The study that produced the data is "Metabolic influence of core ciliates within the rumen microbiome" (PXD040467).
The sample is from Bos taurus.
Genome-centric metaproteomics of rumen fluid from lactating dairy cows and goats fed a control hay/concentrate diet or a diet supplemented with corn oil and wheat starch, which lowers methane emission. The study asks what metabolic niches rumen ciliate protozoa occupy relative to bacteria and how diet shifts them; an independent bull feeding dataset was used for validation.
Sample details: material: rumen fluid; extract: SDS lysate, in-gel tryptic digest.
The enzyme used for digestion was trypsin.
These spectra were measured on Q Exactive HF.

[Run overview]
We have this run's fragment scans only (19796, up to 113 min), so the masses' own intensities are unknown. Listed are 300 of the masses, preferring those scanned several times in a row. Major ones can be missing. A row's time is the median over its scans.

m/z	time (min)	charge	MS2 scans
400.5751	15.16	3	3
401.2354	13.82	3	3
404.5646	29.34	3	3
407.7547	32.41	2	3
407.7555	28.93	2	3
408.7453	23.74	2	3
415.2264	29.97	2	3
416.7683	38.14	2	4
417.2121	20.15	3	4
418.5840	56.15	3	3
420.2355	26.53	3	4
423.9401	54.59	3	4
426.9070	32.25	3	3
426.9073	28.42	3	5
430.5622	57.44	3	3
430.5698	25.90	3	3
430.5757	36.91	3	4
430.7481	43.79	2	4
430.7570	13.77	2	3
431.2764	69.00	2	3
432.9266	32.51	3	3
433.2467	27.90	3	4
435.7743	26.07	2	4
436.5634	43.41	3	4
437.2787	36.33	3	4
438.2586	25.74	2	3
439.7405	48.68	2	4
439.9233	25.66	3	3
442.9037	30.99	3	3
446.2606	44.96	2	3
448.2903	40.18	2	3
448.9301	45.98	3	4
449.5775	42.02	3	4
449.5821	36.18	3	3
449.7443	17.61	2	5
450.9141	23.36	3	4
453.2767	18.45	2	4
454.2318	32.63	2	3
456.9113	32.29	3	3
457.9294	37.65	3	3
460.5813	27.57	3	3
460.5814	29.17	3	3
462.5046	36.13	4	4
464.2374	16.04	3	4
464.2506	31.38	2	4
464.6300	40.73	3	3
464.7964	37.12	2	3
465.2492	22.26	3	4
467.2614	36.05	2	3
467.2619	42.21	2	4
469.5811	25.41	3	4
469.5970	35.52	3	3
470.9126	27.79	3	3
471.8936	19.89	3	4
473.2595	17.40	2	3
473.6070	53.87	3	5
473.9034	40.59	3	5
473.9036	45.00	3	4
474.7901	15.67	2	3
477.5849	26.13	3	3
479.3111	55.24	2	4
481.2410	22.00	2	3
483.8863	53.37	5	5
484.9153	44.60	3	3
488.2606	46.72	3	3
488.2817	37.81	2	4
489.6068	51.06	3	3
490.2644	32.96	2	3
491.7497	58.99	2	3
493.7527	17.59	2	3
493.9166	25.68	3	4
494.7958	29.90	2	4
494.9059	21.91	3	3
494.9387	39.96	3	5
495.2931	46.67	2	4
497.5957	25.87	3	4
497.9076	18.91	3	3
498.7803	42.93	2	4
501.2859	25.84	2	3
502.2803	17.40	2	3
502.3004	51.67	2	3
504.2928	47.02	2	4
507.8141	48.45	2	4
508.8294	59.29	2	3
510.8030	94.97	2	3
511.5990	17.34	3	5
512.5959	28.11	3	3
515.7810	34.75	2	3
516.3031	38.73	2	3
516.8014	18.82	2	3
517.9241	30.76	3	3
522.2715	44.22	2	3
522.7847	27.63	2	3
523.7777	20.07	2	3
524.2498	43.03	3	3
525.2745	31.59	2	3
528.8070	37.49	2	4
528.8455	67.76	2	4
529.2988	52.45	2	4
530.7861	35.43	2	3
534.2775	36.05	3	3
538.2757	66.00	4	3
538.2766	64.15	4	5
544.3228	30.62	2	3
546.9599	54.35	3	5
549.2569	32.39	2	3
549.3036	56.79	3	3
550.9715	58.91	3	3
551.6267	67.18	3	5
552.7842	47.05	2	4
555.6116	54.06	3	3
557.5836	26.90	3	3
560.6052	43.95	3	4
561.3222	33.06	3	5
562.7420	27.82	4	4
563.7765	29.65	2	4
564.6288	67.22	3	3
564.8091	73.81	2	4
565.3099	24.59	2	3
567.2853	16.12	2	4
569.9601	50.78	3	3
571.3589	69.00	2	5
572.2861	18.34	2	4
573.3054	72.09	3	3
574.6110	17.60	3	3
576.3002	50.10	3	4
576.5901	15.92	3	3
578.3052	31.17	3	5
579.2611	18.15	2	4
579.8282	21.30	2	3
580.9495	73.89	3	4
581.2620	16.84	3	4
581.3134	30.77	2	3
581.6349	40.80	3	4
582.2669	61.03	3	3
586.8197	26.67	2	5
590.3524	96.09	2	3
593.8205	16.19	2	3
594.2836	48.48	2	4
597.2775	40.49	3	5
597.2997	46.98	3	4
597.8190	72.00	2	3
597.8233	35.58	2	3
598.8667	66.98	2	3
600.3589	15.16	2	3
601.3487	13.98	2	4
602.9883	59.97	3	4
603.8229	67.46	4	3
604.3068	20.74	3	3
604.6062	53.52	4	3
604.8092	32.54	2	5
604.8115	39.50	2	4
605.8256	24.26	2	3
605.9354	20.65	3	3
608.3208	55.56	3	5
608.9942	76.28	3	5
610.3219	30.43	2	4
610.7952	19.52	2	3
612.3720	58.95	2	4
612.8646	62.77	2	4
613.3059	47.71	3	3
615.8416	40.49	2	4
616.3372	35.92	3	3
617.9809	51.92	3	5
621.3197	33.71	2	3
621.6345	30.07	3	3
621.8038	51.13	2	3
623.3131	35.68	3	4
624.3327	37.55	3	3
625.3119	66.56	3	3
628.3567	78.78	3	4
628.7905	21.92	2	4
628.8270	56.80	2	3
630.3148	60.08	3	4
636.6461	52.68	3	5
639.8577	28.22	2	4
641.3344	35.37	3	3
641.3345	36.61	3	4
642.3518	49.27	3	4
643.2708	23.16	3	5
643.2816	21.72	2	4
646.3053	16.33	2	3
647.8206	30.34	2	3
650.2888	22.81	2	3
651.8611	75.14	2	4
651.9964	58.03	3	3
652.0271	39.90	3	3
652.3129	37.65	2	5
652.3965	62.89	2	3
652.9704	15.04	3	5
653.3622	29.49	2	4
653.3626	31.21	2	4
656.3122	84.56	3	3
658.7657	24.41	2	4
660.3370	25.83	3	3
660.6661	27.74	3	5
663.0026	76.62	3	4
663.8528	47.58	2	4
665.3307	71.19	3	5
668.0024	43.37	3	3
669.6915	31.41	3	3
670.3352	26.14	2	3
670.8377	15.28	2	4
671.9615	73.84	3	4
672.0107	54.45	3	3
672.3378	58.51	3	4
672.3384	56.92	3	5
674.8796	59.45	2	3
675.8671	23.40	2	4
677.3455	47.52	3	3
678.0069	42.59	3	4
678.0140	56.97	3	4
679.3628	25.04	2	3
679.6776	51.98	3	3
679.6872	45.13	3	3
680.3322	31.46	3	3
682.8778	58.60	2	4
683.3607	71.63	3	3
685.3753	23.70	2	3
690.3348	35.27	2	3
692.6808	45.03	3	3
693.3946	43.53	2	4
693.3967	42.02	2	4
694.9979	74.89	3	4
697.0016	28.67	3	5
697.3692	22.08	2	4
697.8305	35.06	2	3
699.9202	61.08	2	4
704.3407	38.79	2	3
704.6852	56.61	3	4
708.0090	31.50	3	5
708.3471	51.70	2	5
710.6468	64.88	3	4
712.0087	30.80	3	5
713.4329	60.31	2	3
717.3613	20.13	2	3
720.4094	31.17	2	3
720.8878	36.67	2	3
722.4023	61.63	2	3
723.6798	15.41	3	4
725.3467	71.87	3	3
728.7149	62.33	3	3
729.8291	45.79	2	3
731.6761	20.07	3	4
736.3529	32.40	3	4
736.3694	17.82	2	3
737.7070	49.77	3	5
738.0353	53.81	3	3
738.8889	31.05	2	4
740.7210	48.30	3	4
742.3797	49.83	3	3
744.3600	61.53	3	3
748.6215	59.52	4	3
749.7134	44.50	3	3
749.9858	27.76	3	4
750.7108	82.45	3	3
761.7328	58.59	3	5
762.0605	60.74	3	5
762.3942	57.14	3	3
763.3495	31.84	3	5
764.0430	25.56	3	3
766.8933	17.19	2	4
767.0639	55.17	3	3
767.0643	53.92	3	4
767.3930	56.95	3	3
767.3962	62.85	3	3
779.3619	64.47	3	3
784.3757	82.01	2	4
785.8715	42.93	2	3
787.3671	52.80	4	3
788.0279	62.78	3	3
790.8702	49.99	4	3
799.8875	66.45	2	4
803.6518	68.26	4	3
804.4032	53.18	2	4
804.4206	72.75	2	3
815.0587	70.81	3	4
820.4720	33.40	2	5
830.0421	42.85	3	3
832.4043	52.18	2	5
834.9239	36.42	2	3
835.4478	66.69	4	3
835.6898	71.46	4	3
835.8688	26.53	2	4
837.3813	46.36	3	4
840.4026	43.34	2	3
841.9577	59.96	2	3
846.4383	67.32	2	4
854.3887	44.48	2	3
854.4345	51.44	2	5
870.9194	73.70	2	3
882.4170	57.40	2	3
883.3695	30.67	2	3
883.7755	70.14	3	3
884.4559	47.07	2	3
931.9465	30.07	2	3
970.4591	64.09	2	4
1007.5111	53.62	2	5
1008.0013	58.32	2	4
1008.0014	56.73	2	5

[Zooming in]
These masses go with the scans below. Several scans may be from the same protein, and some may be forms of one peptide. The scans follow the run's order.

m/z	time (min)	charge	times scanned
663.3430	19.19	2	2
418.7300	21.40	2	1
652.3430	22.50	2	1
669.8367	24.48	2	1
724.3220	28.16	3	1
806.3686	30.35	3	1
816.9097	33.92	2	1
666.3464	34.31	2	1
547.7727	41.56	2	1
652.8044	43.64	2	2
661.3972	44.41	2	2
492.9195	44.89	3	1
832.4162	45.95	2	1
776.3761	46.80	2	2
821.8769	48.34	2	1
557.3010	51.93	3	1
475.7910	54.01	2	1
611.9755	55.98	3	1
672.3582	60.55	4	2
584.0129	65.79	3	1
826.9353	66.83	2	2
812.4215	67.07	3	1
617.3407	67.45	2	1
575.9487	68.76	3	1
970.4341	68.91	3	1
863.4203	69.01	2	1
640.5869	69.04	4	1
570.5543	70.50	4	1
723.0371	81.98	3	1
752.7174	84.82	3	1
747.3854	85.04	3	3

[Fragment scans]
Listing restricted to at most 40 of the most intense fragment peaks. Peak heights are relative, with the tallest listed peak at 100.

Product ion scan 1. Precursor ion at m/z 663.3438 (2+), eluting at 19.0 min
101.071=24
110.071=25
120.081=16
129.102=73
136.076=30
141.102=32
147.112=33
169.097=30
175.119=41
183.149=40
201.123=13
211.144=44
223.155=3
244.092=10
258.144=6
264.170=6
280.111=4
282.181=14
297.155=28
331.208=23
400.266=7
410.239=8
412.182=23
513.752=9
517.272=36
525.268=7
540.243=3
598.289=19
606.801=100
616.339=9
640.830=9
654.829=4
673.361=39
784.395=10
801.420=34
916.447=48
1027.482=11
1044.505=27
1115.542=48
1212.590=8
Suggested sequence: LPAQDQGVGEGVR (confidence 99%)
From: Elastase, neutrophil expressed (ELANE, G3MWP1)
Explained peaks:
101.071=24 = imm. Q
110.071=25 = n/a
120.081=16 = n/a
129.102=73 = n/a
136.076=30 = n/a
141.102=32 = internal-PA-CO
147.112=33 = n/a
169.097=30 = internal-PA
175.119=41 = y1
183.149=40 = a2
201.123=13 = n/a
211.144=44 = b2
223.155=3 = n/a
244.092=10 = internal-QD
258.144=6 = n/a
264.170=6 = b3-H2O
280.111=4 = n/a
282.181=14 = b3
297.155=28 = internal-PAQ
331.208=23 = y3
400.266=7 = n/a
410.239=8 = b4
412.182=23 = internal-PAQD
513.752=9 = y10-H2O++
517.272=36 = y5
525.268=7 = b5
540.243=3 = internal-PAQDQ
598.289=19 = y12-NH3++
606.801=100 = y12++
616.339=9 = y6
640.830=9 = n/a
654.829=4 = precursor-NH3++
673.361=39 = y7
784.395=10 = y8-NH3
801.420=34 = y8
916.447=48 = y9
1027.482=11 = y10-NH3
1044.505=27 = y10
1115.542=48 = y11
1212.590=8 = y12

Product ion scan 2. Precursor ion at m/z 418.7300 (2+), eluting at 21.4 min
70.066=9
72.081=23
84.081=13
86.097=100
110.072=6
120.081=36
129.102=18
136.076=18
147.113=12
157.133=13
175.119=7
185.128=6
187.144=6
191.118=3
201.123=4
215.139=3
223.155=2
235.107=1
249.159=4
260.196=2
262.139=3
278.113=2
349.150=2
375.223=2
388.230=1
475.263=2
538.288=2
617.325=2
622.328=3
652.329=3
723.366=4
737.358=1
Suggested sequence: LANYLDK (confidence 99%)
From: Keratin 24 (KRT24, F1MFW9) (or a close relative)
Explained peaks:
70.066=9 = n/a
72.081=23 = n/a
84.081=13 = imm. K-NH3
86.097=100 = imm. L/I
110.072=6 = n/a
120.081=36 = n/a
129.102=18 = y1-H2O
136.076=18 = imm. Y
147.113=12 = y1
157.133=13 = a2
175.119=7 = n/a
185.128=6 = b2
187.144=6 = n/a
191.118=3 = n/a
201.123=4 = n/a
215.139=3 = n/a
223.155=2 = n/a
235.107=1 = n/a
249.159=4 = n/a
260.196=2 = n/a
262.139=3 = y2
278.113=2 = internal-NY
349.150=2 = internal-ANY
375.223=2 = y3
388.230=1 = n/a
475.263=2 = n/a
538.288=2 = y4
617.325=2 = n/a
622.328=3 = n/a
652.329=3 = y5
723.366=4 = y6
737.358=1 = n/a

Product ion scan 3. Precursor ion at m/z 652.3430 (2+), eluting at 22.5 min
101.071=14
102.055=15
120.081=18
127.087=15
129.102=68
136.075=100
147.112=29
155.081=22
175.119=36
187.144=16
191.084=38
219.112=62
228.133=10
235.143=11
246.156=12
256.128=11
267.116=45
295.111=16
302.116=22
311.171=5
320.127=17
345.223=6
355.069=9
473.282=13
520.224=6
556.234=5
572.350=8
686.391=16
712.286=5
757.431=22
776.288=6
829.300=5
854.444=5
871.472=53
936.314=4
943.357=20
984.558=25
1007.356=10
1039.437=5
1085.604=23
Suggested sequence: M(+15.99)ATLNANVQVAR (confidence 99%)
From: Elastase, neutrophil expressed (ELANE, G3MWP1)
Explained peaks:
101.071=14 = imm. Q
102.055=15 = n/a
120.081=18 = n/a
127.087=15 = n/a
129.102=68 = n/a
136.075=100 = n/a
147.112=29 = n/a
155.081=22 = b2-CH4SO
175.119=36 = y1
187.144=16 = n/a
191.084=38 = a2
219.112=62 = n/a
228.133=10 = n/a
235.143=11 = n/a
246.156=12 = y2
256.128=11 = b3-CH4SO
267.116=45 = n/a
295.111=16 = n/a
302.116=22 = b3-H2O
311.171=5 = n/a
320.127=17 = b3
345.223=6 = y3
355.069=9 = n/a
473.282=13 = y4
520.224=6 = n/a
556.234=5 = n/a
572.350=8 = y5
686.391=16 = y6
712.286=5 = n/a
757.431=22 = y7
776.288=6 = n/a
829.300=5 = n/a
854.444=5 = y8-NH3
871.472=53 = y8
936.314=4 = n/a
943.357=20 = n/a
984.558=25 = y9
1007.356=10 = n/a
1039.437=5 = n/a
1085.604=23 = y10

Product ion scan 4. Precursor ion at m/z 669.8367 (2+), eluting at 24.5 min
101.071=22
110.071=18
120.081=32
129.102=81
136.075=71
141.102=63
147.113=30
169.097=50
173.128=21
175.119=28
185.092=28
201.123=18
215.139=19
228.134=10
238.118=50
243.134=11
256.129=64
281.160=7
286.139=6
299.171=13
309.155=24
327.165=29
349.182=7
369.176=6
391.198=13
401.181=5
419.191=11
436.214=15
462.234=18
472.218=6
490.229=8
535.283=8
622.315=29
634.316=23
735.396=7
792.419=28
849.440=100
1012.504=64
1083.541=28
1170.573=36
Suggested sequence: APSAYGGLSVSSSR (confidence 99%)
From: Keratin, type I cytoskeletal 14 (KRT14, F1MC11) (or a close relative)
Explained peaks:
101.071=22 = n/a
110.071=18 = n/a
120.081=32 = n/a
129.102=81 = n/a
136.075=71 = imm. Y
141.102=63 = a2
147.113=30 = n/a
169.097=50 = b2
173.128=21 = internal-LS-CO
175.119=28 = y1
185.092=28 = internal-PS
201.123=18 = internal-LS
215.139=19 = n/a
228.134=10 = a3
238.118=50 = b3-H2O
243.134=11 = n/a
256.129=64 = b3
281.160=7 = n/a
286.139=6 = n/a
299.171=13 = a4
309.155=24 = b4-H2O
327.165=29 = b4
349.182=7 = y3
369.176=6 = n/a
391.198=13 = internal-YGGL
401.181=5 = n/a
419.191=11 = y4-NH3
436.214=15 = y4
462.234=18 = a5
472.218=6 = b5-H2O
490.229=8 = b5
535.283=8 = y5
622.315=29 = y6
634.316=23 = y13++
735.396=7 = y7
792.419=28 = y8
849.440=100 = y9
1012.504=64 = y10
1083.541=28 = y11
1170.573=36 = y12

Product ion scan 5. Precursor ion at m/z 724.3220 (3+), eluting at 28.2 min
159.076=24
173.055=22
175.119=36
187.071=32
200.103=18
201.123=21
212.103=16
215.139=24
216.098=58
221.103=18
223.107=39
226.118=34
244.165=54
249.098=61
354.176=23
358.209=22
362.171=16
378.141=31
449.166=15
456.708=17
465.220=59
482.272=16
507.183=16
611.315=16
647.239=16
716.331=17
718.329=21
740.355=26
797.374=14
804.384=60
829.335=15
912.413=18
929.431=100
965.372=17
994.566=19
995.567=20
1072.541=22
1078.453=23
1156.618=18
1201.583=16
Suggested sequence: no confident match

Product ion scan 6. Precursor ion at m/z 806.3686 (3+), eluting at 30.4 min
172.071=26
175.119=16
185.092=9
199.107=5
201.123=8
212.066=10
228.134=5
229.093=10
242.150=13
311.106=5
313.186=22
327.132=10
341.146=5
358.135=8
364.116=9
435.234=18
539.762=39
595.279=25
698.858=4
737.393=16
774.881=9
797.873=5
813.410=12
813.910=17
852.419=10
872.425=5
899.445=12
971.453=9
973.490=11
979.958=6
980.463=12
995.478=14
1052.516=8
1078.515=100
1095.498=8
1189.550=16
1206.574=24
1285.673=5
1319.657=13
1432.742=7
Suggested sequence: NGGETSEM(+15.99)YLIQPEDSSKPYR (confidence 99%)
From: a variant or close relative of Fibrinogen beta chain (FGB, P02676)
Explained peaks:
172.071=26 = b2
175.119=16 = y1
185.092=9 = n/a
199.107=5 = n/a
201.123=8 = n/a
212.066=10 = b3-NH3
228.134=5 = n/a
229.093=10 = b3
242.150=13 = internal-IQ
311.106=5 = internal-M(+15.99)Y
313.186=22 = internal-SKP
327.132=10 = n/a
341.146=5 = n/a
358.135=8 = b4
364.116=9 = internal-SEM(+15.99)
435.234=18 = y3
539.762=39 = y9++
595.279=25 = y10-NH3++
698.858=4 = n/a
737.393=16 = y6
774.881=9 = n/a
797.873=5 = n/a
813.410=12 = n/a
813.910=17 = n/a
852.419=10 = y7
872.425=5 = n/a
899.445=12 = n/a
971.453=9 = y16-NH3++
973.490=11 = n/a
979.958=6 = y16++
980.463=12 = y16++ isotope
995.478=14 = n/a
1052.516=8 = n/a
1078.515=100 = y9
1095.498=8 = n/a
1189.550=16 = y10-NH3
1206.574=24 = y10
1285.673=5 = n/a
1319.657=13 = y11
1432.742=7 = y12

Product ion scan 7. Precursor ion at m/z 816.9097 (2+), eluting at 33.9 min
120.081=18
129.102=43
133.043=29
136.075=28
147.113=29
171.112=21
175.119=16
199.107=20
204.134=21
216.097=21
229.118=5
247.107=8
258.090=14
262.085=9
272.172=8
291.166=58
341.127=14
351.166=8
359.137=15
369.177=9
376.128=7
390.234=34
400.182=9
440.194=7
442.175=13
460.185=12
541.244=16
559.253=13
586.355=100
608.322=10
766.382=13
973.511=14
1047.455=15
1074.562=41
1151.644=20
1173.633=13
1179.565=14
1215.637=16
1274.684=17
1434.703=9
Suggested sequence: TPC(+57.02)TVTC(+57.02)NIPVVSGK (confidence 99%)
From: Fibrinogen beta chain (FGB, P02676)
Explained peaks:
120.081=18 = n/a
129.102=43 = y1-H2O
133.043=29 = imm. C(cam)
136.075=28 = n/a
147.113=29 = y1
171.112=21 = a2
175.119=16 = n/a
199.107=20 = b2
204.134=21 = y2
216.097=21 = n/a
229.118=5 = n/a
247.107=8 = n/a
258.090=14 = internal-PC(+57.02)
262.085=9 = internal-C(+57.02)T
272.172=8 = n/a
291.166=58 = y3
341.127=14 = b3-H2O
351.166=8 = n/a
359.137=15 = b3
369.177=9 = n/a
376.128=7 = internal-TC(+57.02)N
390.234=34 = y4
400.182=9 = n/a
440.194=7 = n/a
442.175=13 = b4-H2O
460.185=12 = b4
541.244=16 = b5-H2O
559.253=13 = b5
586.355=100 = y6
608.322=10 = n/a
766.382=13 = y14++
973.511=14 = y9
1047.455=15 = b9
1074.562=41 = y10
1151.644=20 = n/a
1173.633=13 = y11
1179.565=14 = n/a
1215.637=16 = n/a
1274.684=17 = y12
1434.703=9 = y13

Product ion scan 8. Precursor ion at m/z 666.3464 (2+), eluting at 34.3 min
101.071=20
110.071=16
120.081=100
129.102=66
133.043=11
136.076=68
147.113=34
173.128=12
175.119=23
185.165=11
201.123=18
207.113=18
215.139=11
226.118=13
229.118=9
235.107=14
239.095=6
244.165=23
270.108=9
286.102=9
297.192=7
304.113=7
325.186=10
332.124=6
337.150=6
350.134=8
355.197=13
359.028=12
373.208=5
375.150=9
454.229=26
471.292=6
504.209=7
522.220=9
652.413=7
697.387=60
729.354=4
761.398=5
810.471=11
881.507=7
Suggested sequence: unassigned

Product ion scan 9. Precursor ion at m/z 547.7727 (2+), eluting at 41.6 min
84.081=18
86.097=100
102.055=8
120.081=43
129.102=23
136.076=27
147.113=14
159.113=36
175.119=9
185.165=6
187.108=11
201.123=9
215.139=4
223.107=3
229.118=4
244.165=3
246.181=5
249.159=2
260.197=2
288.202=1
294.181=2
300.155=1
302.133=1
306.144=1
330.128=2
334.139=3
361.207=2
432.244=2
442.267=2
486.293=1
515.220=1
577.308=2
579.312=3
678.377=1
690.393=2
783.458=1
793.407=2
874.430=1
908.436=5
Suggested sequence: unknown

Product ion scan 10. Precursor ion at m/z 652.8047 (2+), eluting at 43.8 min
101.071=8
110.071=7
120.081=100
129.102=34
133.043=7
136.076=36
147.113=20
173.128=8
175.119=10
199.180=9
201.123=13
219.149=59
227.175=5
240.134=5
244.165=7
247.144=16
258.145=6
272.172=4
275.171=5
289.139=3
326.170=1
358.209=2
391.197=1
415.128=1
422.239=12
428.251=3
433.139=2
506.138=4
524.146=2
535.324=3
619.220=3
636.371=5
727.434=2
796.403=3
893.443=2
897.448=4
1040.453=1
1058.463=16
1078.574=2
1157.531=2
Suggested sequence: no confident match

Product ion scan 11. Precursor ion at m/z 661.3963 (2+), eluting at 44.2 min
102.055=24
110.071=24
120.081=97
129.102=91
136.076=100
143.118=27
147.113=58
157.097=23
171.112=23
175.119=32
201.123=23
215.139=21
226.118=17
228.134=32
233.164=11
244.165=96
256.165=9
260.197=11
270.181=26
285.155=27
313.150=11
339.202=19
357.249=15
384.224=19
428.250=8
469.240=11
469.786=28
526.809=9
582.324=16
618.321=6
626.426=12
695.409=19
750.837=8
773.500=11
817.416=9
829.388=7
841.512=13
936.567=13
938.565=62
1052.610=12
Suggested sequence: VGLNPSQGVLLPK (confidence 99%)
From: Lipocalin/cytosolic fatty-acid binding domain-containing protein (LCNL1, E1BBX7)
Explained peaks:
102.055=24 = n/a
110.071=24 = n/a
120.081=97 = n/a
129.102=91 = a2
136.076=100 = n/a
143.118=27 = internal-GL-CO
147.113=58 = y1
157.097=23 = b2
171.112=23 = internal-GL
175.119=32 = n/a
201.123=23 = n/a
215.139=21 = n/a
226.118=17 = n/a
228.134=32 = internal-LN
233.164=11 = n/a
244.165=96 = y2
256.165=9 = n/a
260.197=11 = n/a
270.181=26 = b3
285.155=27 = internal-GLN
313.150=11 = internal-PSQ
339.202=19 = n/a
357.249=15 = y3
384.224=19 = b4
428.250=8 = n/a
469.240=11 = internal-PSQGV
469.786=28 = y9++
526.809=9 = y10++
582.324=16 = internal-PSQGVL
618.321=6 = n/a
626.426=12 = y6
695.409=19 = n/a
750.837=8 = n/a
773.500=11 = n/a
817.416=9 = n/a
829.388=7 = n/a
841.512=13 = y8
936.567=13 = n/a
938.565=62 = y9
1052.610=12 = y10

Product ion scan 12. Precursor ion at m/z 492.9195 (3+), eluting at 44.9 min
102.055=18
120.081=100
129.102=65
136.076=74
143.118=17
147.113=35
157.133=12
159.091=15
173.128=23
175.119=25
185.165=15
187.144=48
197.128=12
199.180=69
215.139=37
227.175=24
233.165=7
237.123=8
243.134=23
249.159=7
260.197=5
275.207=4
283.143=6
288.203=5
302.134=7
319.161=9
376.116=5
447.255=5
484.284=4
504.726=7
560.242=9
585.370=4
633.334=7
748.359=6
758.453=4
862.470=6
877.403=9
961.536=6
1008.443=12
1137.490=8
Suggested sequence: LLIEMEDWKGDK (confidence 99%)
From: Fibrinogen beta chain (FGB, P02676)
Explained peaks:
102.055=18 = imm. E
120.081=100 = n/a
129.102=65 = y1-H2O
136.076=74 = n/a
143.118=17 = n/a
147.113=35 = y1
157.133=12 = n/a
159.091=15 = imm. W
173.128=23 = n/a
175.119=25 = n/a
185.165=15 = n/a
187.144=48 = n/a
197.128=12 = n/a
199.180=69 = a2
215.139=37 = n/a
227.175=24 = b2
233.165=7 = n/a
237.123=8 = n/a
243.134=23 = n/a
249.159=7 = n/a
260.197=5 = n/a
275.207=4 = n/a
283.143=6 = n/a
288.203=5 = n/a
302.134=7 = y3-NH3
319.161=9 = y3
376.116=5 = internal-MED
447.255=5 = y4
484.284=4 = n/a
504.726=7 = y8++
560.242=9 = y9-H2O++
585.370=4 = n/a
633.334=7 = y5
748.359=6 = y6
758.453=4 = n/a
862.470=6 = n/a
877.403=9 = y7
961.536=6 = n/a
1008.443=12 = y8
1137.490=8 = y9

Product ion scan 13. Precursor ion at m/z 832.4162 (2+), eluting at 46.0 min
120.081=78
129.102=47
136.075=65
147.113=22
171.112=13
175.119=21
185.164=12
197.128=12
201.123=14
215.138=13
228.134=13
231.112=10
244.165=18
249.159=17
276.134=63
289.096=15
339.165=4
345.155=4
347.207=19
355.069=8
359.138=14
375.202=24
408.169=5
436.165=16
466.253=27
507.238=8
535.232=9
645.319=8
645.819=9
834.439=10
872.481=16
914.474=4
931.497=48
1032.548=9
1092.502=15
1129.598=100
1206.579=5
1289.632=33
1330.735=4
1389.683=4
Suggested sequence: AGFVC(+57.02)PTPPYQSLAR (confidence 98%)
From: Lactoperoxidase (LPO, P80025)
Explained peaks:
120.081=78 = imm. F
129.102=47 = n/a
136.075=65 = imm. Y
147.113=22 = n/a
171.112=13 = n/a
175.119=21 = y1
185.164=12 = n/a
197.128=12 = n/a
201.123=14 = internal-SL
215.138=13 = n/a
228.134=13 = n/a
231.112=10 = n/a
244.165=18 = n/a
249.159=17 = n/a
276.134=63 = b3
289.096=15 = n/a
339.165=4 = n/a
345.155=4 = n/a
347.207=19 = a4
355.069=8 = n/a
359.138=14 = internal-C(+57.02)PT
375.202=24 = b4
408.169=5 = n/a
436.165=16 = n/a
466.253=27 = y8++
507.238=8 = a5
535.232=9 = b5
645.319=8 = y11++
645.819=9 = y11++ isotope
834.439=10 = y7
872.481=16 = n/a
914.474=4 = y8-NH3
931.497=48 = y8
1032.548=9 = y9
1092.502=15 = n/a
1129.598=100 = y10
1206.579=5 = n/a
1289.632=33 = y11
1330.735=4 = n/a
1389.683=4 = n/a

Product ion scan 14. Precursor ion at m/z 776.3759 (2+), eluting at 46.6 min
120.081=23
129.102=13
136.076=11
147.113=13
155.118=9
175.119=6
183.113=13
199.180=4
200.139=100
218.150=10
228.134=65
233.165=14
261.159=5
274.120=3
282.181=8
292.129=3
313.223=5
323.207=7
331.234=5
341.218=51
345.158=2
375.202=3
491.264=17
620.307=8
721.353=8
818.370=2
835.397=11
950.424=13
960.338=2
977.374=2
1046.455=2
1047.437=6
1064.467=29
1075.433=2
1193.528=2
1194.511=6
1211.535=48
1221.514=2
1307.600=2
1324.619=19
Suggested sequence: NLLFNDNTEC(+57.02)LAK (confidence 99%)
From: Lactotransferrin (LTF, P24627)
Explained peaks:
120.081=23 = imm. F
129.102=13 = y1-H2O
136.076=11 = n/a
147.113=13 = y1
155.118=9 = n/a
175.119=6 = n/a
183.113=13 = n/a
199.180=4 = n/a
200.139=100 = a2
218.150=10 = y2
228.134=65 = b2
233.165=14 = internal-LF-CO
261.159=5 = internal-LF
274.120=3 = internal-C(+57.02)L
282.181=8 = n/a
292.129=3 = n/a
313.223=5 = a3
323.207=7 = b3-H2O
331.234=5 = y3
341.218=51 = b3
345.158=2 = internal-C(+57.02)LA
375.202=3 = internal-LFN
491.264=17 = y4
620.307=8 = y5
721.353=8 = y6
818.370=2 = y7-NH3
835.397=11 = y7
950.424=13 = y8
960.338=2 = n/a
977.374=2 = n/a
1046.455=2 = y9-H2O
1047.437=6 = y9-NH3
1064.467=29 = y9
1075.433=2 = n/a
1193.528=2 = y10-H2O
1194.511=6 = y10-NH3
1211.535=48 = y10
1221.514=2 = b10
1307.600=2 = y11-NH3
1324.619=19 = y11

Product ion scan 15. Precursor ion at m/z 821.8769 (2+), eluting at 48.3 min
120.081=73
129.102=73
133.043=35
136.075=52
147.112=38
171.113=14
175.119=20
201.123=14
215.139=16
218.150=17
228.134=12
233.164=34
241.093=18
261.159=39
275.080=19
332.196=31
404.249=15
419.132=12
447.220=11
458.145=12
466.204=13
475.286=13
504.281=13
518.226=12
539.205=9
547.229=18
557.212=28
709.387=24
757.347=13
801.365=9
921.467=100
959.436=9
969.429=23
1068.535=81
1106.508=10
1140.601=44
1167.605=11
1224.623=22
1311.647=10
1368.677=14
Suggested sequence: GGC(+57.02)GSGVFPDSFASVAK (confidence 99%)
From: Elastase, neutrophil expressed (ELANE, G3MWP1)
Explained peaks:
120.081=73 = imm. F
129.102=73 = y1-H2O
133.043=35 = imm. C(cam)
136.075=52 = n/a
147.112=38 = y1
171.113=14 = internal-VA
175.119=20 = n/a
201.123=14 = y2-NH3
215.139=16 = n/a
218.150=17 = y2
228.134=12 = n/a
233.164=34 = n/a
241.093=18 = n/a
261.159=39 = n/a
275.080=19 = b3
332.196=31 = n/a
404.249=15 = y4
419.132=12 = b5
447.220=11 = n/a
458.145=12 = b6-H2O
466.204=13 = n/a
475.286=13 = y5
504.281=13 = n/a
518.226=12 = internal-PDSFA
539.205=9 = n/a
547.229=18 = n/a
557.212=28 = b7-H2O
709.387=24 = y7
757.347=13 = n/a
801.365=9 = n/a
921.467=100 = y9
959.436=9 = n/a
969.429=23 = n/a
1068.535=81 = y10
1106.508=10 = n/a
1140.601=44 = n/a
1167.605=11 = y11
1224.623=22 = y12
1311.647=10 = y13
1368.677=14 = y14

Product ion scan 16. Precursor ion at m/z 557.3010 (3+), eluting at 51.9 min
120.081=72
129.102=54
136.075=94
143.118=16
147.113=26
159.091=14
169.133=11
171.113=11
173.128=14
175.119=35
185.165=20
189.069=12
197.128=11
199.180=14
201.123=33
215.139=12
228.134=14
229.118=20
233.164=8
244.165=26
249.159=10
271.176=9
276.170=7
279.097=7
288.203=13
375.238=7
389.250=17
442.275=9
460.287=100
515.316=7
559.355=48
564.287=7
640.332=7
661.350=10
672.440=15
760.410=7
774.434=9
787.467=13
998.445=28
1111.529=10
Suggested sequence: FKVEESYDLVATLR (confidence 98%)
From: Serpin B4 (F1MN78)
Explained peaks:
120.081=72 = imm. F
129.102=54 = n/a
136.075=94 = imm. Y
143.118=16 = internal-VA-CO
147.113=26 = n/a
159.091=14 = n/a
169.133=11 = n/a
171.113=11 = internal-VA
173.128=14 = n/a
175.119=35 = y1
185.165=20 = n/a
189.069=12 = n/a
197.128=11 = internal-TL-H2O
199.180=14 = n/a
201.123=33 = internal-VE-CO
215.139=12 = internal-TL
228.134=14 = n/a
229.118=20 = internal-VE
233.164=8 = n/a
244.165=26 = n/a
249.159=10 = n/a
271.176=9 = y2-NH3
276.170=7 = b2
279.097=7 = internal-YD
288.203=13 = y2
375.238=7 = b3
389.250=17 = y3
442.275=9 = y4-H2O
460.287=100 = y4
515.316=7 = n/a
559.355=48 = y5
564.287=7 = n/a
640.332=7 = n/a
661.350=10 = n/a
672.440=15 = y6
760.410=7 = n/a
774.434=9 = n/a
787.467=13 = y7
998.445=28 = b8
1111.529=10 = b9

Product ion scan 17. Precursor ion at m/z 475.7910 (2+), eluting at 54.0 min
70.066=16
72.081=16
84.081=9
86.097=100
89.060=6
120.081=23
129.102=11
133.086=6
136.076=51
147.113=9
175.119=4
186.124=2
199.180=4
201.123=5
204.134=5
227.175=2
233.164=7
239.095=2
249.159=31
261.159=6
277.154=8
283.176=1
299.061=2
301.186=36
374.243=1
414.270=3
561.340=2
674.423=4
Suggested sequence: unassigned

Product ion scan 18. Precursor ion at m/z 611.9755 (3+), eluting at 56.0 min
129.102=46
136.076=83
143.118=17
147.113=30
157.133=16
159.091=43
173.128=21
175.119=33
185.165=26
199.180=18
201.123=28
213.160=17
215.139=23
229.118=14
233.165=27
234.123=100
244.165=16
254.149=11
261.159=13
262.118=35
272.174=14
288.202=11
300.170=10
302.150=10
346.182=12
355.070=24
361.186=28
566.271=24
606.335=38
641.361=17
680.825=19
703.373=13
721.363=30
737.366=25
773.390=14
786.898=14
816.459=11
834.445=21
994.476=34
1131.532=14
Suggested sequence: NFVLSAAHC(+57.02)LN(+0.98)GLNFR (confidence 99%)
From: Elastase, neutrophil expressed (ELANE, G3MWP1)
Explained peaks:
129.102=46 = n/a
136.076=83 = n/a
143.118=17 = n/a
147.113=30 = n/a
157.133=16 = n/a
159.091=43 = n/a
173.128=21 = internal-LS-CO
175.119=33 = y1
185.165=26 = internal-VL-CO
199.180=18 = n/a
201.123=28 = internal-LS
213.160=17 = internal-VL
215.139=23 = n/a
229.118=14 = internal-LN(+0.98)
233.165=27 = n/a
234.123=100 = a2
244.165=16 = n/a
254.149=11 = n/a
261.159=13 = n/a
262.118=35 = b2
272.174=14 = n/a
288.202=11 = n/a
300.170=10 = n/a
302.150=10 = n/a
346.182=12 = n/a
355.070=24 = n/a
361.186=28 = b3
566.271=24 = y9++
606.335=38 = y5
641.361=17 = n/a
680.825=19 = y12++
703.373=13 = b7
721.363=30 = y6
737.366=25 = y13++
773.390=14 = n/a
786.898=14 = y14++
816.459=11 = n/a
834.445=21 = y7
994.476=34 = y8
1131.532=14 = y9

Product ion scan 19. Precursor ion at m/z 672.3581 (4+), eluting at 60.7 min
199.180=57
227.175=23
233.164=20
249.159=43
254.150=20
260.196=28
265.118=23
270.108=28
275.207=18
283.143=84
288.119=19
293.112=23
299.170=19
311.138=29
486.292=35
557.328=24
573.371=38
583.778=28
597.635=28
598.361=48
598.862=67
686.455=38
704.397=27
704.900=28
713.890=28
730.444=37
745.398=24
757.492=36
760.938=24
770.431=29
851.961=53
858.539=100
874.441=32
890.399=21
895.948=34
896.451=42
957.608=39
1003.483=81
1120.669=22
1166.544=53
Suggested sequence: LGGRPTYEEYLGTEYVTAIANLKK (confidence 99%)
From: Lactotransferrin (LTF, P24627)
Explained peaks:
199.180=57 = n/a
227.175=23 = n/a
233.164=20 = n/a
249.159=43 = n/a
254.150=20 = n/a
260.196=28 = n/a
265.118=23 = n/a
270.108=28 = internal-GTE-H2O
275.207=18 = y2
283.143=84 = n/a
288.119=19 = internal-GTE
293.112=23 = n/a
299.170=19 = internal-IAN
311.138=29 = n/a
486.292=35 = n/a
557.328=24 = n/a
573.371=38 = y5
583.778=28 = b10++
597.635=28 = n/a
598.361=48 = n/a
598.862=67 = n/a
686.455=38 = y6
704.397=27 = y13++
704.900=28 = y13++ isotope
713.890=28 = n/a
730.444=37 = n/a
745.398=24 = b7
757.492=36 = y7
760.938=24 = y14++
770.431=29 = n/a
851.961=53 = n/a
858.539=100 = y8
874.441=32 = b8
890.399=21 = n/a
895.948=34 = n/a
896.451=42 = n/a
957.608=39 = y9
1003.483=81 = b9
1120.669=22 = y10
1166.544=53 = b10

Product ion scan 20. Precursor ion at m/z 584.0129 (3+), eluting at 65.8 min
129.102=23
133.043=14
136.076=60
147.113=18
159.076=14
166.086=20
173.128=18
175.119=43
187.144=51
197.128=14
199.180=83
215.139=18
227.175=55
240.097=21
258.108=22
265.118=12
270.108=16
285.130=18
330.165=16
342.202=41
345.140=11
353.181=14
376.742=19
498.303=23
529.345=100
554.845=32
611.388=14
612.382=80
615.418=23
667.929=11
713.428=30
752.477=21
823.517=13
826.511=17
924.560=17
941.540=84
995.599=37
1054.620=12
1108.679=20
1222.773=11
Suggested sequence: ASEQILLATAHTLLLR (confidence 99%)
From: Lactoperoxidase (LPO, P80025)
Explained peaks:
129.102=23 = n/a
133.043=14 = n/a
136.076=60 = n/a
147.113=18 = n/a
159.076=14 = b2
166.086=20 = n/a
173.128=18 = n/a
175.119=43 = y1
187.144=51 = n/a
197.128=14 = n/a
199.180=83 = n/a
215.139=18 = n/a
227.175=55 = n/a
240.097=21 = n/a
258.108=22 = n/a
265.118=12 = n/a
270.108=16 = b3-H2O
285.130=18 = n/a
330.165=16 = n/a
342.202=41 = n/a
345.140=11 = internal-SEQ
353.181=14 = n/a
376.742=19 = y6++
498.303=23 = y9++
529.345=100 = n/a
554.845=32 = y10++
611.388=14 = y11++
612.382=80 = n/a
615.418=23 = y5
667.929=11 = y12++
713.428=30 = n/a
752.477=21 = y6
823.517=13 = y7
826.511=17 = n/a
924.560=17 = y8
941.540=84 = n/a
995.599=37 = y9
1054.620=12 = n/a
1108.679=20 = y10
1222.773=11 = n/a

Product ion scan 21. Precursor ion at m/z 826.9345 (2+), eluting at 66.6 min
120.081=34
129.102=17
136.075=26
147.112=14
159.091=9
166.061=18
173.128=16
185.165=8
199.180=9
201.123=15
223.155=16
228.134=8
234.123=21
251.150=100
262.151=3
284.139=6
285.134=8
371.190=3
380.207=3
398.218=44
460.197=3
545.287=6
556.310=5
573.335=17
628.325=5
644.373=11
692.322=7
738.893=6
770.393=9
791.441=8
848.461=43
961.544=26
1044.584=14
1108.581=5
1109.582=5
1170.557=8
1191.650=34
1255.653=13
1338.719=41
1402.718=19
Suggested sequence: LHFFM(+15.99)LGFAPLTSR (confidence 75%)
Explained peaks:
120.081=34 = imm. F
129.102=17 = n/a
136.075=26 = n/a
147.112=14 = n/a
159.091=9 = n/a
166.061=18 = n/a
173.128=16 = n/a
185.165=8 = n/a
199.180=9 = n/a
201.123=15 = n/a
223.155=16 = a2
228.134=8 = n/a
234.123=21 = n/a
251.150=100 = b2
262.151=3 = y2
284.139=6 = n/a
285.134=8 = internal-HF
371.190=3 = n/a
380.207=3 = b3-H2O
398.218=44 = b3
460.197=3 = n/a
545.287=6 = b4
556.310=5 = y5-NH3
573.335=17 = y5
628.325=5 = y11++
644.373=11 = y6
692.322=7 = b5
738.893=6 = n/a
770.393=9 = y13++
791.441=8 = y7
848.461=43 = y8
961.544=26 = y9
1044.584=14 = y10-CH4SO
1108.581=5 = y10
1109.582=5 = y10 isotope
1170.557=8 = n/a
1191.650=34 = y11-CH4SO
1255.653=13 = y11
1338.719=41 = y12-CH4SO
1402.718=19 = y12

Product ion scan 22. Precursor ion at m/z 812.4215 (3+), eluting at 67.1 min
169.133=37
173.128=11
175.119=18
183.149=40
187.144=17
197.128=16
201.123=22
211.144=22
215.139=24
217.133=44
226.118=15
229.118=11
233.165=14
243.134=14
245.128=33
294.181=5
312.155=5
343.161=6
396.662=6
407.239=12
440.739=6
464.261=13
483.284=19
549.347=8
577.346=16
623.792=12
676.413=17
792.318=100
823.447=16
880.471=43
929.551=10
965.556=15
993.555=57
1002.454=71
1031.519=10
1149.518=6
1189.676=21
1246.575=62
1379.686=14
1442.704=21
Suggested sequence: AVVHGIVM(+15.99)GIPVPFPIPESDGC(+57.02)K (confidence 99%)
From: NPC intracellular cholesterol transporter 2 (NPC2, P79345)
Explained peaks:
169.133=37 = internal-PV-CO
173.128=11 = n/a
175.119=18 = n/a
183.149=40 = internal-IP-CO
187.144=17 = n/a
197.128=16 = internal-PV
201.123=22 = n/a
211.144=22 = internal-IP
215.139=24 = n/a
217.133=44 = internal-PF-CO
226.118=15 = n/a
229.118=11 = n/a
233.165=14 = n/a
243.134=14 = n/a
245.128=33 = internal-PF
294.181=5 = internal-PVP
312.155=5 = n/a
343.161=6 = n/a
396.662=6 = y7++
407.239=12 = b4
440.739=6 = b9++
464.261=13 = b5
483.284=19 = n/a
549.347=8 = a6
577.346=16 = b6
623.792=12 = y11++
676.413=17 = b7
792.318=100 = y7
823.447=16 = b8
880.471=43 = b9
929.551=10 = b10-CH4SO
965.556=15 = a10
993.555=57 = b10
1002.454=71 = y9
1031.519=10 = n/a
1149.518=6 = y10
1189.676=21 = b12
1246.575=62 = y11
1379.686=14 = n/a
1442.704=21 = y13

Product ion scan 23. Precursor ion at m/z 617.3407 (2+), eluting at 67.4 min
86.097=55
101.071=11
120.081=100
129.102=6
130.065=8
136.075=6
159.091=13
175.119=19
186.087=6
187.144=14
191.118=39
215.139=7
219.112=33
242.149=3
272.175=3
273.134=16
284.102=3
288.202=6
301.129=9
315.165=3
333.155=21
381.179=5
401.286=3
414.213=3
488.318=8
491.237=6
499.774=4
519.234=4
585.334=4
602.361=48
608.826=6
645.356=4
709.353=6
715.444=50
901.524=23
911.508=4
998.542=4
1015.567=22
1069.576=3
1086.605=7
Suggested sequence: FANWINSIIR (confidence 99%)
From: Elastase, neutrophil expressed (ELANE, G3MWP1)
Explained peaks:
86.097=55 = imm. L/I
101.071=11 = n/a
120.081=100 = imm. F
129.102=6 = n/a
130.065=8 = n/a
136.075=6 = n/a
159.091=13 = imm. W
175.119=19 = y1
186.087=6 = internal-AN
187.144=14 = n/a
191.118=39 = a2
215.139=7 = n/a
219.112=33 = b2
242.149=3 = n/a
272.175=3 = n/a
273.134=16 = internal-NW-CO
284.102=3 = n/a
288.202=6 = y2
301.129=9 = internal-NW
315.165=3 = internal-INS
333.155=21 = b3
381.179=5 = n/a
401.286=3 = y3
414.213=3 = internal-NWI
488.318=8 = y4
491.237=6 = a4
499.774=4 = y8-NH3++
519.234=4 = b4
585.334=4 = y5-NH3
602.361=48 = y5
608.826=6 = precursor-NH3++
645.356=4 = n/a
709.353=6 = n/a
715.444=50 = y6
901.524=23 = y7
911.508=4 = n/a
998.542=4 = y8-NH3
1015.567=22 = y8
1069.576=3 = y9-NH3
1086.605=7 = y9

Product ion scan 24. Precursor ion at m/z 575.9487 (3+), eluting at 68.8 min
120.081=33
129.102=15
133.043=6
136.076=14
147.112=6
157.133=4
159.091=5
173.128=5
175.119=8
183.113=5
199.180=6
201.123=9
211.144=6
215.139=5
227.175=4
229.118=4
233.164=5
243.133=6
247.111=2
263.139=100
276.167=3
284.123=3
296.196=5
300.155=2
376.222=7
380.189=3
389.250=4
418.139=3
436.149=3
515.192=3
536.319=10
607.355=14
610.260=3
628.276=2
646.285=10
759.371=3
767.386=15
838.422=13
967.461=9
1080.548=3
Suggested sequence: C(+57.02)STSPLLEAC(+57.02)AFLTR (confidence 99%)
From: Lactotransferrin (LTF, P24627)
Explained peaks:
120.081=33 = imm. F
129.102=15 = n/a
133.043=6 = a1
136.076=14 = n/a
147.112=6 = n/a
157.133=4 = n/a
159.091=5 = n/a
173.128=5 = n/a
175.119=8 = y1
183.113=5 = n/a
199.180=6 = n/a
201.123=9 = n/a
211.144=6 = n/a
215.139=5 = n/a
227.175=4 = n/a
229.118=4 = n/a
233.164=5 = n/a
243.133=6 = n/a
247.111=2 = n/a
263.139=100 = n/a
276.167=3 = y2
284.123=3 = n/a
296.196=5 = n/a
300.155=2 = n/a
376.222=7 = n/a
380.189=3 = n/a
389.250=4 = y3
418.139=3 = b4-H2O
436.149=3 = b4
515.192=3 = b5-H2O
536.319=10 = y4
607.355=14 = y5
610.260=3 = n/a
628.276=2 = b6-H2O
646.285=10 = b6
759.371=3 = b7
767.386=15 = y6
838.422=13 = y7
967.461=9 = y8
1080.548=3 = y9

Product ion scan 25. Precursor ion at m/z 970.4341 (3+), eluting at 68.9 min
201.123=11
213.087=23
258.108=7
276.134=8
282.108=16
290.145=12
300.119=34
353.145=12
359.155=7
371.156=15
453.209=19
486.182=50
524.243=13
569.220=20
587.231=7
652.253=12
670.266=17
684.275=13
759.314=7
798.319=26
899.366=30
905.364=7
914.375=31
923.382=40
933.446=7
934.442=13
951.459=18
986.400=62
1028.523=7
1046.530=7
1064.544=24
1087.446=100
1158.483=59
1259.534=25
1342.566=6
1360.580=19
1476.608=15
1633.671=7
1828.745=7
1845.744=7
Suggested sequence: TSSTFQWLIPDSADTTATSTNC(+57.02)AYDR (confidence 99%)
From: Deoxyribonuclease-1 (DNASE1, P00639)
Explained peaks:
201.123=11 = n/a
213.087=23 = internal-PD
258.108=7 = b3-H2O
276.134=8 = internal-FQ
282.108=16 = internal-PDS-H2O
290.145=12 = y2
300.119=34 = internal-PDS
353.145=12 = n/a
359.155=7 = b4-H2O
371.156=15 = internal-PDSA
453.209=19 = y3
486.182=50 = internal-PDSAD
524.243=13 = n/a
569.220=20 = n/a
587.231=7 = internal-PDSADT
652.253=12 = n/a
670.266=17 = n/a
684.275=13 = y5
759.314=7 = n/a
798.319=26 = y6
899.366=30 = y7
905.364=7 = n/a
914.375=31 = y17-H2O++
923.382=40 = y17++
933.446=7 = b8-H2O
934.442=13 = n/a
951.459=18 = b8
986.400=62 = y8
1028.523=7 = n/a
1046.530=7 = b9-H2O
1064.544=24 = b9
1087.446=100 = y9
1158.483=59 = y10
1259.534=25 = y11
1342.566=6 = y12-H2O
1360.580=19 = y12
1476.608=15 = n/a
1633.671=7 = y15
1828.745=7 = n/a
1845.744=7 = y17

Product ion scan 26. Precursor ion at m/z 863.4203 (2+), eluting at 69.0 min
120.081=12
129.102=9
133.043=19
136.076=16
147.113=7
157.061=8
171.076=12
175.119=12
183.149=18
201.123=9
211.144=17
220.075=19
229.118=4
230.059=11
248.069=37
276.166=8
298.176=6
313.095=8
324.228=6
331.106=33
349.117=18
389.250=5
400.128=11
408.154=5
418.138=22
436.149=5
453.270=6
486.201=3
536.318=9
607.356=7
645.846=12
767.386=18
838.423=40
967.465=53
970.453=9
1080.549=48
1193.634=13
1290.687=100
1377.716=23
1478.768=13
Same neutral mass as scan 24, at another charge and at about the same time. The peaks in common include scan 24's y2, y3, y4, y5, y6, y7, y8 and y9.
Suggested sequence: C(+57.02)STSPLLEAC(+57.02)AFLTR (confidence 99%)
From: Lactotransferrin (LTF, P24627)
Explained peaks:
120.081=12 = imm. F
129.102=9 = n/a
133.043=19 = a1
136.076=16 = n/a
147.113=7 = n/a
157.061=8 = n/a
171.076=12 = n/a
175.119=12 = y1
183.149=18 = internal-PL-CO
201.123=9 = n/a
211.144=17 = internal-PL
220.075=19 = a2
229.118=4 = n/a
230.059=11 = b2-H2O
248.069=37 = b2
276.166=8 = y2
298.176=6 = internal-SPL
313.095=8 = n/a
324.228=6 = internal-PLL
331.106=33 = b3-H2O
349.117=18 = b3
389.250=5 = y3
400.128=11 = n/a
408.154=5 = a4
418.138=22 = b4-H2O
436.149=5 = b4
453.270=6 = internal-PLLE
486.201=3 = n/a
536.318=9 = y4
607.356=7 = y5
645.846=12 = y11++
767.386=18 = y6
838.423=40 = y7
967.465=53 = y8
970.453=9 = n/a
1080.549=48 = y9
1193.634=13 = y10
1290.687=100 = y11
1377.716=23 = y12
1478.768=13 = y13

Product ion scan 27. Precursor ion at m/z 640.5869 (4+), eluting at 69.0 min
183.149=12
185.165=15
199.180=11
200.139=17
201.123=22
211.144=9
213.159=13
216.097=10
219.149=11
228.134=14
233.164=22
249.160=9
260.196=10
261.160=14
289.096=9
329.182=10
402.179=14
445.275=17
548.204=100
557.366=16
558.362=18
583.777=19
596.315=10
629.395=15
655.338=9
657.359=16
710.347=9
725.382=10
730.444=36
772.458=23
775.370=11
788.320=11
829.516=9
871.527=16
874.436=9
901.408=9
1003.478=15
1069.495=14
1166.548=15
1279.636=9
Suggested sequence: LGGRPTYEEYLGTEYVTAIANLK picked at isotope +1 (confidence 99%)
From: Lactotransferrin (LTF, P24627)
Explained peaks:
183.149=12 = n/a
185.165=15 = n/a
199.180=11 = n/a
200.139=17 = a3
201.123=22 = n/a
211.144=9 = n/a
213.159=13 = n/a
216.097=10 = n/a
219.149=11 = n/a
228.134=14 = b3
233.164=22 = n/a
249.160=9 = n/a
260.196=10 = y2
261.160=14 = n/a
289.096=9 = n/a
329.182=10 = n/a
402.179=14 = n/a
445.275=17 = y4
548.204=100 = n/a
557.366=16 = n/a
558.362=18 = y5
583.777=19 = b10++
596.315=10 = n/a
629.395=15 = y6
655.338=9 = n/a
657.359=16 = n/a
710.347=9 = b13-H2O++
725.382=10 = n/a
730.444=36 = y7
772.458=23 = n/a
775.370=11 = b14-NH3++
788.320=11 = n/a
829.516=9 = y8
871.527=16 = n/a
874.436=9 = b8
901.408=9 = n/a
1003.478=15 = b9
1069.495=14 = n/a
1166.548=15 = b10
1279.636=9 = b11

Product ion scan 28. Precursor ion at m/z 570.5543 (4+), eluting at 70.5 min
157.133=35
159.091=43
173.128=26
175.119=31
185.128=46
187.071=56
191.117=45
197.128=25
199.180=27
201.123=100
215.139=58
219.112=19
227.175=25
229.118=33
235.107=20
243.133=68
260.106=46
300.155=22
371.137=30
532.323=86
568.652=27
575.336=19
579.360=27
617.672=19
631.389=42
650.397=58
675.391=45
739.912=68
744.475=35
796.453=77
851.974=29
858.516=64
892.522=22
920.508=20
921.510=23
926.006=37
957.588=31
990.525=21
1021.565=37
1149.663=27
Suggested sequence: ADLEMQIESLKEELAYLRK (confidence 99%)
From: Keratin, type I cytoskeletal 14 (KRT14, F1MC11) (or a close relative)
Explained peaks:
157.133=35 = n/a
159.091=43 = n/a
173.128=26 = n/a
175.119=31 = n/a
185.128=46 = n/a
187.071=56 = b2
191.117=45 = n/a
197.128=25 = n/a
199.180=27 = n/a
201.123=100 = n/a
215.139=58 = n/a
219.112=19 = n/a
227.175=25 = n/a
229.118=33 = n/a
235.107=20 = n/a
243.133=68 = n/a
260.106=46 = n/a
300.155=22 = b3
371.137=30 = n/a
532.323=86 = n/a
568.652=27 = n/a
575.336=19 = y9++
579.360=27 = y4
617.672=19 = y15+++
631.389=42 = n/a
650.397=58 = y5
675.391=45 = y11++
739.912=68 = y12++
744.475=35 = n/a
796.453=77 = y13++
851.974=29 = y14-NH3++
858.516=64 = n/a
892.522=22 = y7
920.508=20 = n/a
921.510=23 = n/a
926.006=37 = y15++
957.588=31 = n/a
990.525=21 = y16++
1021.565=37 = y8
1149.663=27 = y9

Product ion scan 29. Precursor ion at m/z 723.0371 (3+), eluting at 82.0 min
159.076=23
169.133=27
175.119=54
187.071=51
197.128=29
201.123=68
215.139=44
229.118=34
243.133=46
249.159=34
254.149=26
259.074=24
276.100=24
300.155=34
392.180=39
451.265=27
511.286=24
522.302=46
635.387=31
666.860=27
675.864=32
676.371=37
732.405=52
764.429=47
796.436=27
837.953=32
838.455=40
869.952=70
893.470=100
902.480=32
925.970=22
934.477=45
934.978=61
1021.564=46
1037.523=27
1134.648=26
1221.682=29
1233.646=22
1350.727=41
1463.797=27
Against scan 28, this peptide measures about 112.10 Da lighter. The peaks in common include that scan's b2 and b3. Moved by the same mass, divided by the ion's charge: that scan's y15++ to 869.952 (y14++ here), y16++ to 934.477 (y15++ here).
Suggested sequence: ADLEM(+15.99)QIESLKEELAYLR (confidence 99%)
From: Keratin, type I cytoskeletal 14 (KRT14, F1MC11) (or a close relative)
Explained peaks:
159.076=23 = a2
169.133=27 = n/a
175.119=54 = y1
187.071=51 = b2
197.128=29 = n/a
201.123=68 = internal-SL
215.139=44 = internal-LE-CO
229.118=34 = internal-DL
243.133=46 = internal-LE
249.159=34 = n/a
254.149=26 = n/a
259.074=24 = n/a
276.100=24 = internal-M(+15.99)Q
300.155=34 = b3
392.180=39 = n/a
451.265=27 = y3
511.286=24 = y8++
522.302=46 = y4
635.387=31 = y5
666.860=27 = y11-H2O++
675.864=32 = y11++
676.371=37 = y11++ isotope
732.405=52 = y12++
764.429=47 = y6
796.436=27 = y13++
837.953=32 = y14-CH4SO++
838.455=40 = y14-CH4SO++ isotope
869.952=70 = y14++
893.470=100 = y7
902.480=32 = y15-CH4SO++
925.970=22 = y15-NH3++
934.477=45 = y15++
934.978=61 = y15++ isotope
1021.564=46 = y8
1037.523=27 = n/a
1134.648=26 = y9
1221.682=29 = y10
1233.646=22 = n/a
1350.727=41 = y11
1463.797=27 = y12

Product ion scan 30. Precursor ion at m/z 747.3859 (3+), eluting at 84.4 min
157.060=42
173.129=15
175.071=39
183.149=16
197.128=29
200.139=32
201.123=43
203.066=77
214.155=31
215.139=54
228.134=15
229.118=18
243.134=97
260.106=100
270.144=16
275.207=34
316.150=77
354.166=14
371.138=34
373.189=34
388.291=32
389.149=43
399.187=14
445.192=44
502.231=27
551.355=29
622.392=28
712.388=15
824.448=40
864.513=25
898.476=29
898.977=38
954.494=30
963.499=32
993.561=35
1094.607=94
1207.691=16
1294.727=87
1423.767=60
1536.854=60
Suggested sequence: SDLEMQIESLTEELAYLKK (confidence 99%)
From: Keratin 24 (KRT24, F1MFW9) (or a close relative)
Explained peaks:
157.060=42 = n/a
173.129=15 = internal-SL-CO
175.071=39 = a2
183.149=16 = n/a
197.128=29 = internal-LT-H2O
200.139=32 = n/a
201.123=43 = internal-SL
203.066=77 = b2
214.155=31 = n/a
215.139=54 = internal-LT
228.134=15 = n/a
229.118=18 = internal-DL
243.134=97 = internal-LE
260.106=100 = internal-MQ
270.144=16 = n/a
275.207=34 = y2
316.150=77 = b3
354.166=14 = n/a
371.138=34 = internal-EMQ-H2O
373.189=34 = internal-MQI
388.291=32 = y3
389.149=43 = internal-EMQ
399.187=14 = n/a
445.192=44 = b4
502.231=27 = internal-LEMQ
551.355=29 = y4
622.392=28 = y5
712.388=15 = y12++
824.448=40 = y14-NH3++
864.513=25 = y7
898.476=29 = y15++
898.977=38 = y15++ isotope
954.494=30 = y16-NH3++
963.499=32 = n/a
993.561=35 = y8
1094.607=94 = y9
1207.691=16 = y10
1294.727=87 = y11
1423.767=60 = y12
1536.854=60 = y13

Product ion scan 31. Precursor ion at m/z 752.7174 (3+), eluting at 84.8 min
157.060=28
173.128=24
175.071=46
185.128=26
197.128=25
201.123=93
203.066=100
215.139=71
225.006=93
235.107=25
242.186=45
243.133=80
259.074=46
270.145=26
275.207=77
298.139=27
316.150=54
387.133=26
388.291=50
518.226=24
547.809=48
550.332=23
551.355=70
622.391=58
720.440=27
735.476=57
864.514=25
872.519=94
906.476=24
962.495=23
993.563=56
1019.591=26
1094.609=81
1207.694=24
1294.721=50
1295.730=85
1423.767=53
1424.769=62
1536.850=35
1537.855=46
Against scan 30, this peptide measures about 15.99 Da heavier. The peaks in common include scan 30's y5, y7, y8, y9, y10, y11, y12 and y13. Shifted by that mass, divided by the ion's charge: that scan's y15++ to 906.476.
Suggested sequence: SDLEM(+15.99)QIESLTEELAYLKK (confidence 99%)
From: Keratin 24 (KRT24, F1MFW9) (or a close relative)
Explained peaks:
157.060=28 = n/a
173.128=24 = internal-SL-CO
175.071=46 = a2
185.128=26 = internal-LA
197.128=25 = internal-LT-H2O
201.123=93 = internal-SL
203.066=100 = b2
215.139=71 = internal-LT
225.006=93 = n/a
235.107=25 = internal-AY
242.186=45 = internal-LK
243.133=80 = internal-LE
259.074=46 = n/a
270.145=26 = n/a
275.207=77 = y2
298.139=27 = b3-H2O
316.150=54 = b3
387.133=26 = n/a
388.291=50 = y3
518.226=24 = internal-LEM(+15.99)Q
547.809=48 = y9++
550.332=23 = n/a
551.355=70 = y4
622.391=58 = y5
720.440=27 = n/a
735.476=57 = y6
864.514=25 = y7
872.519=94 = n/a
906.476=24 = y15++
962.495=23 = n/a
993.563=56 = y8
1019.591=26 = n/a
1094.609=81 = y9
1207.694=24 = y10
1294.721=50 = y11
1295.730=85 = n/a
1423.767=53 = y12
1424.769=62 = y12 isotope
1536.850=35 = y13
1537.855=46 = y13 isotope

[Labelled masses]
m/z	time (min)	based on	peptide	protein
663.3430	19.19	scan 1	LPAQDQGVGEGVR	ELANE
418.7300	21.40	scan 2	LANYLDK	KRT24 (or a close relative)
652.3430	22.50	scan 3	M(+15.99)ATLNANVQVAR	ELANE
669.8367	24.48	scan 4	APSAYGGLSVSSSR	KRT14 (or a close relative)
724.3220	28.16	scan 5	unassigned	-
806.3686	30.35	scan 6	NGGETSEM(+15.99)YLIQPEDSSKPYR	a variant or close relative of FGB
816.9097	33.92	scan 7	TPC(+57.02)TVTC(+57.02)NIPVVSGK	FGB
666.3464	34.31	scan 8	unassigned	-
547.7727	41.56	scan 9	unassigned	-
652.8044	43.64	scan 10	unassigned	-
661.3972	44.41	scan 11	VGLNPSQGVLLPK	LCNL1
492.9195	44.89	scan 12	LLIEMEDWKGDK	FGB
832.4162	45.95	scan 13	AGFVC(+57.02)PTPPYQSLAR	LPO
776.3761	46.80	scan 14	NLLFNDNTEC(+57.02)LAK	LTF
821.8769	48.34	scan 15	GGC(+57.02)GSGVFPDSFASVAK	ELANE
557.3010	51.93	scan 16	FKVEESYDLVATLR	Serpin B4 (F1MN78)
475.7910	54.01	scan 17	unassigned	-
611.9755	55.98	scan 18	NFVLSAAHC(+57.02)LN(+0.98)GLNFR	ELANE
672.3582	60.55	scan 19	LGGRPTYEEYLGTEYVTAIANLKK	LTF
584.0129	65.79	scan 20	ASEQILLATAHTLLLR	LPO
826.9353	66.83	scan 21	LHFFM(+15.99)LGFAPLTSR (uncertain)	-
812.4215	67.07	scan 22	AVVHGIVM(+15.99)GIPVPFPIPESDGC(+57.02)K	NPC2
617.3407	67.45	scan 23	FANWINSIIR	ELANE
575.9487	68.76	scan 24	C(+57.02)STSPLLEAC(+57.02)AFLTR	LTF
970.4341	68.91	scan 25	TSSTFQWLIPDSADTTATSTNC(+57.02)AYDR	DNASE1
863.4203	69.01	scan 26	C(+57.02)STSPLLEAC(+57.02)AFLTR	LTF
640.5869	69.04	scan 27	LGGRPTYEEYLGTEYVTAIANLK picked at isotope +1	LTF
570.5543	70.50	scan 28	ADLEMQIESLKEELAYLRK	KRT14 (or a close relative)
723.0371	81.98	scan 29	ADLEM(+15.99)QIESLKEELAYLR	KRT14 (or a close relative)
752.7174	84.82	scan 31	SDLEM(+15.99)QIESLTEELAYLKK	KRT24 (or a close relative)
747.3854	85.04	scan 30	SDLEMQIESLTEELAYLKK	KRT24 (or a close relative)

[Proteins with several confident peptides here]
- Scans 1, 3, 15, 18 and 23: 5 peptides of Elastase, neutrophil expressed (ELANE, G3MWP1). These scans cover residues 63-78, 126-150 and 221-247 of its 284 residues.
- Scans 2, 30 and 31: 2 peptides of Keratin 24 (KRT24, F1MFW9). These scans cover residues 151-157 and 263-281 of its 525 residues.
- Scans 4, 28 and 29: 3 peptides of Keratin, type I cytoskeletal 14 (KRT14, F1MC11). These scans cover residues 76-89 and 277-295 of its 515 residues.
- Scans 6, 7 and 12: 3 peptides of Fibrinogen beta chain (FGB, P02676) or of its close relatives.
- Scans 13 and 20: 2 peptides of Lactoperoxidase (LPO, P80025). These scans cover residues 280-294 and 373-388 of its 712 residues.
- Scans 14, 19, 24, 26 and 27: 4 peptides of Lactotransferrin (LTF, P24627). These scans cover residues 657-708 of its 708 residues.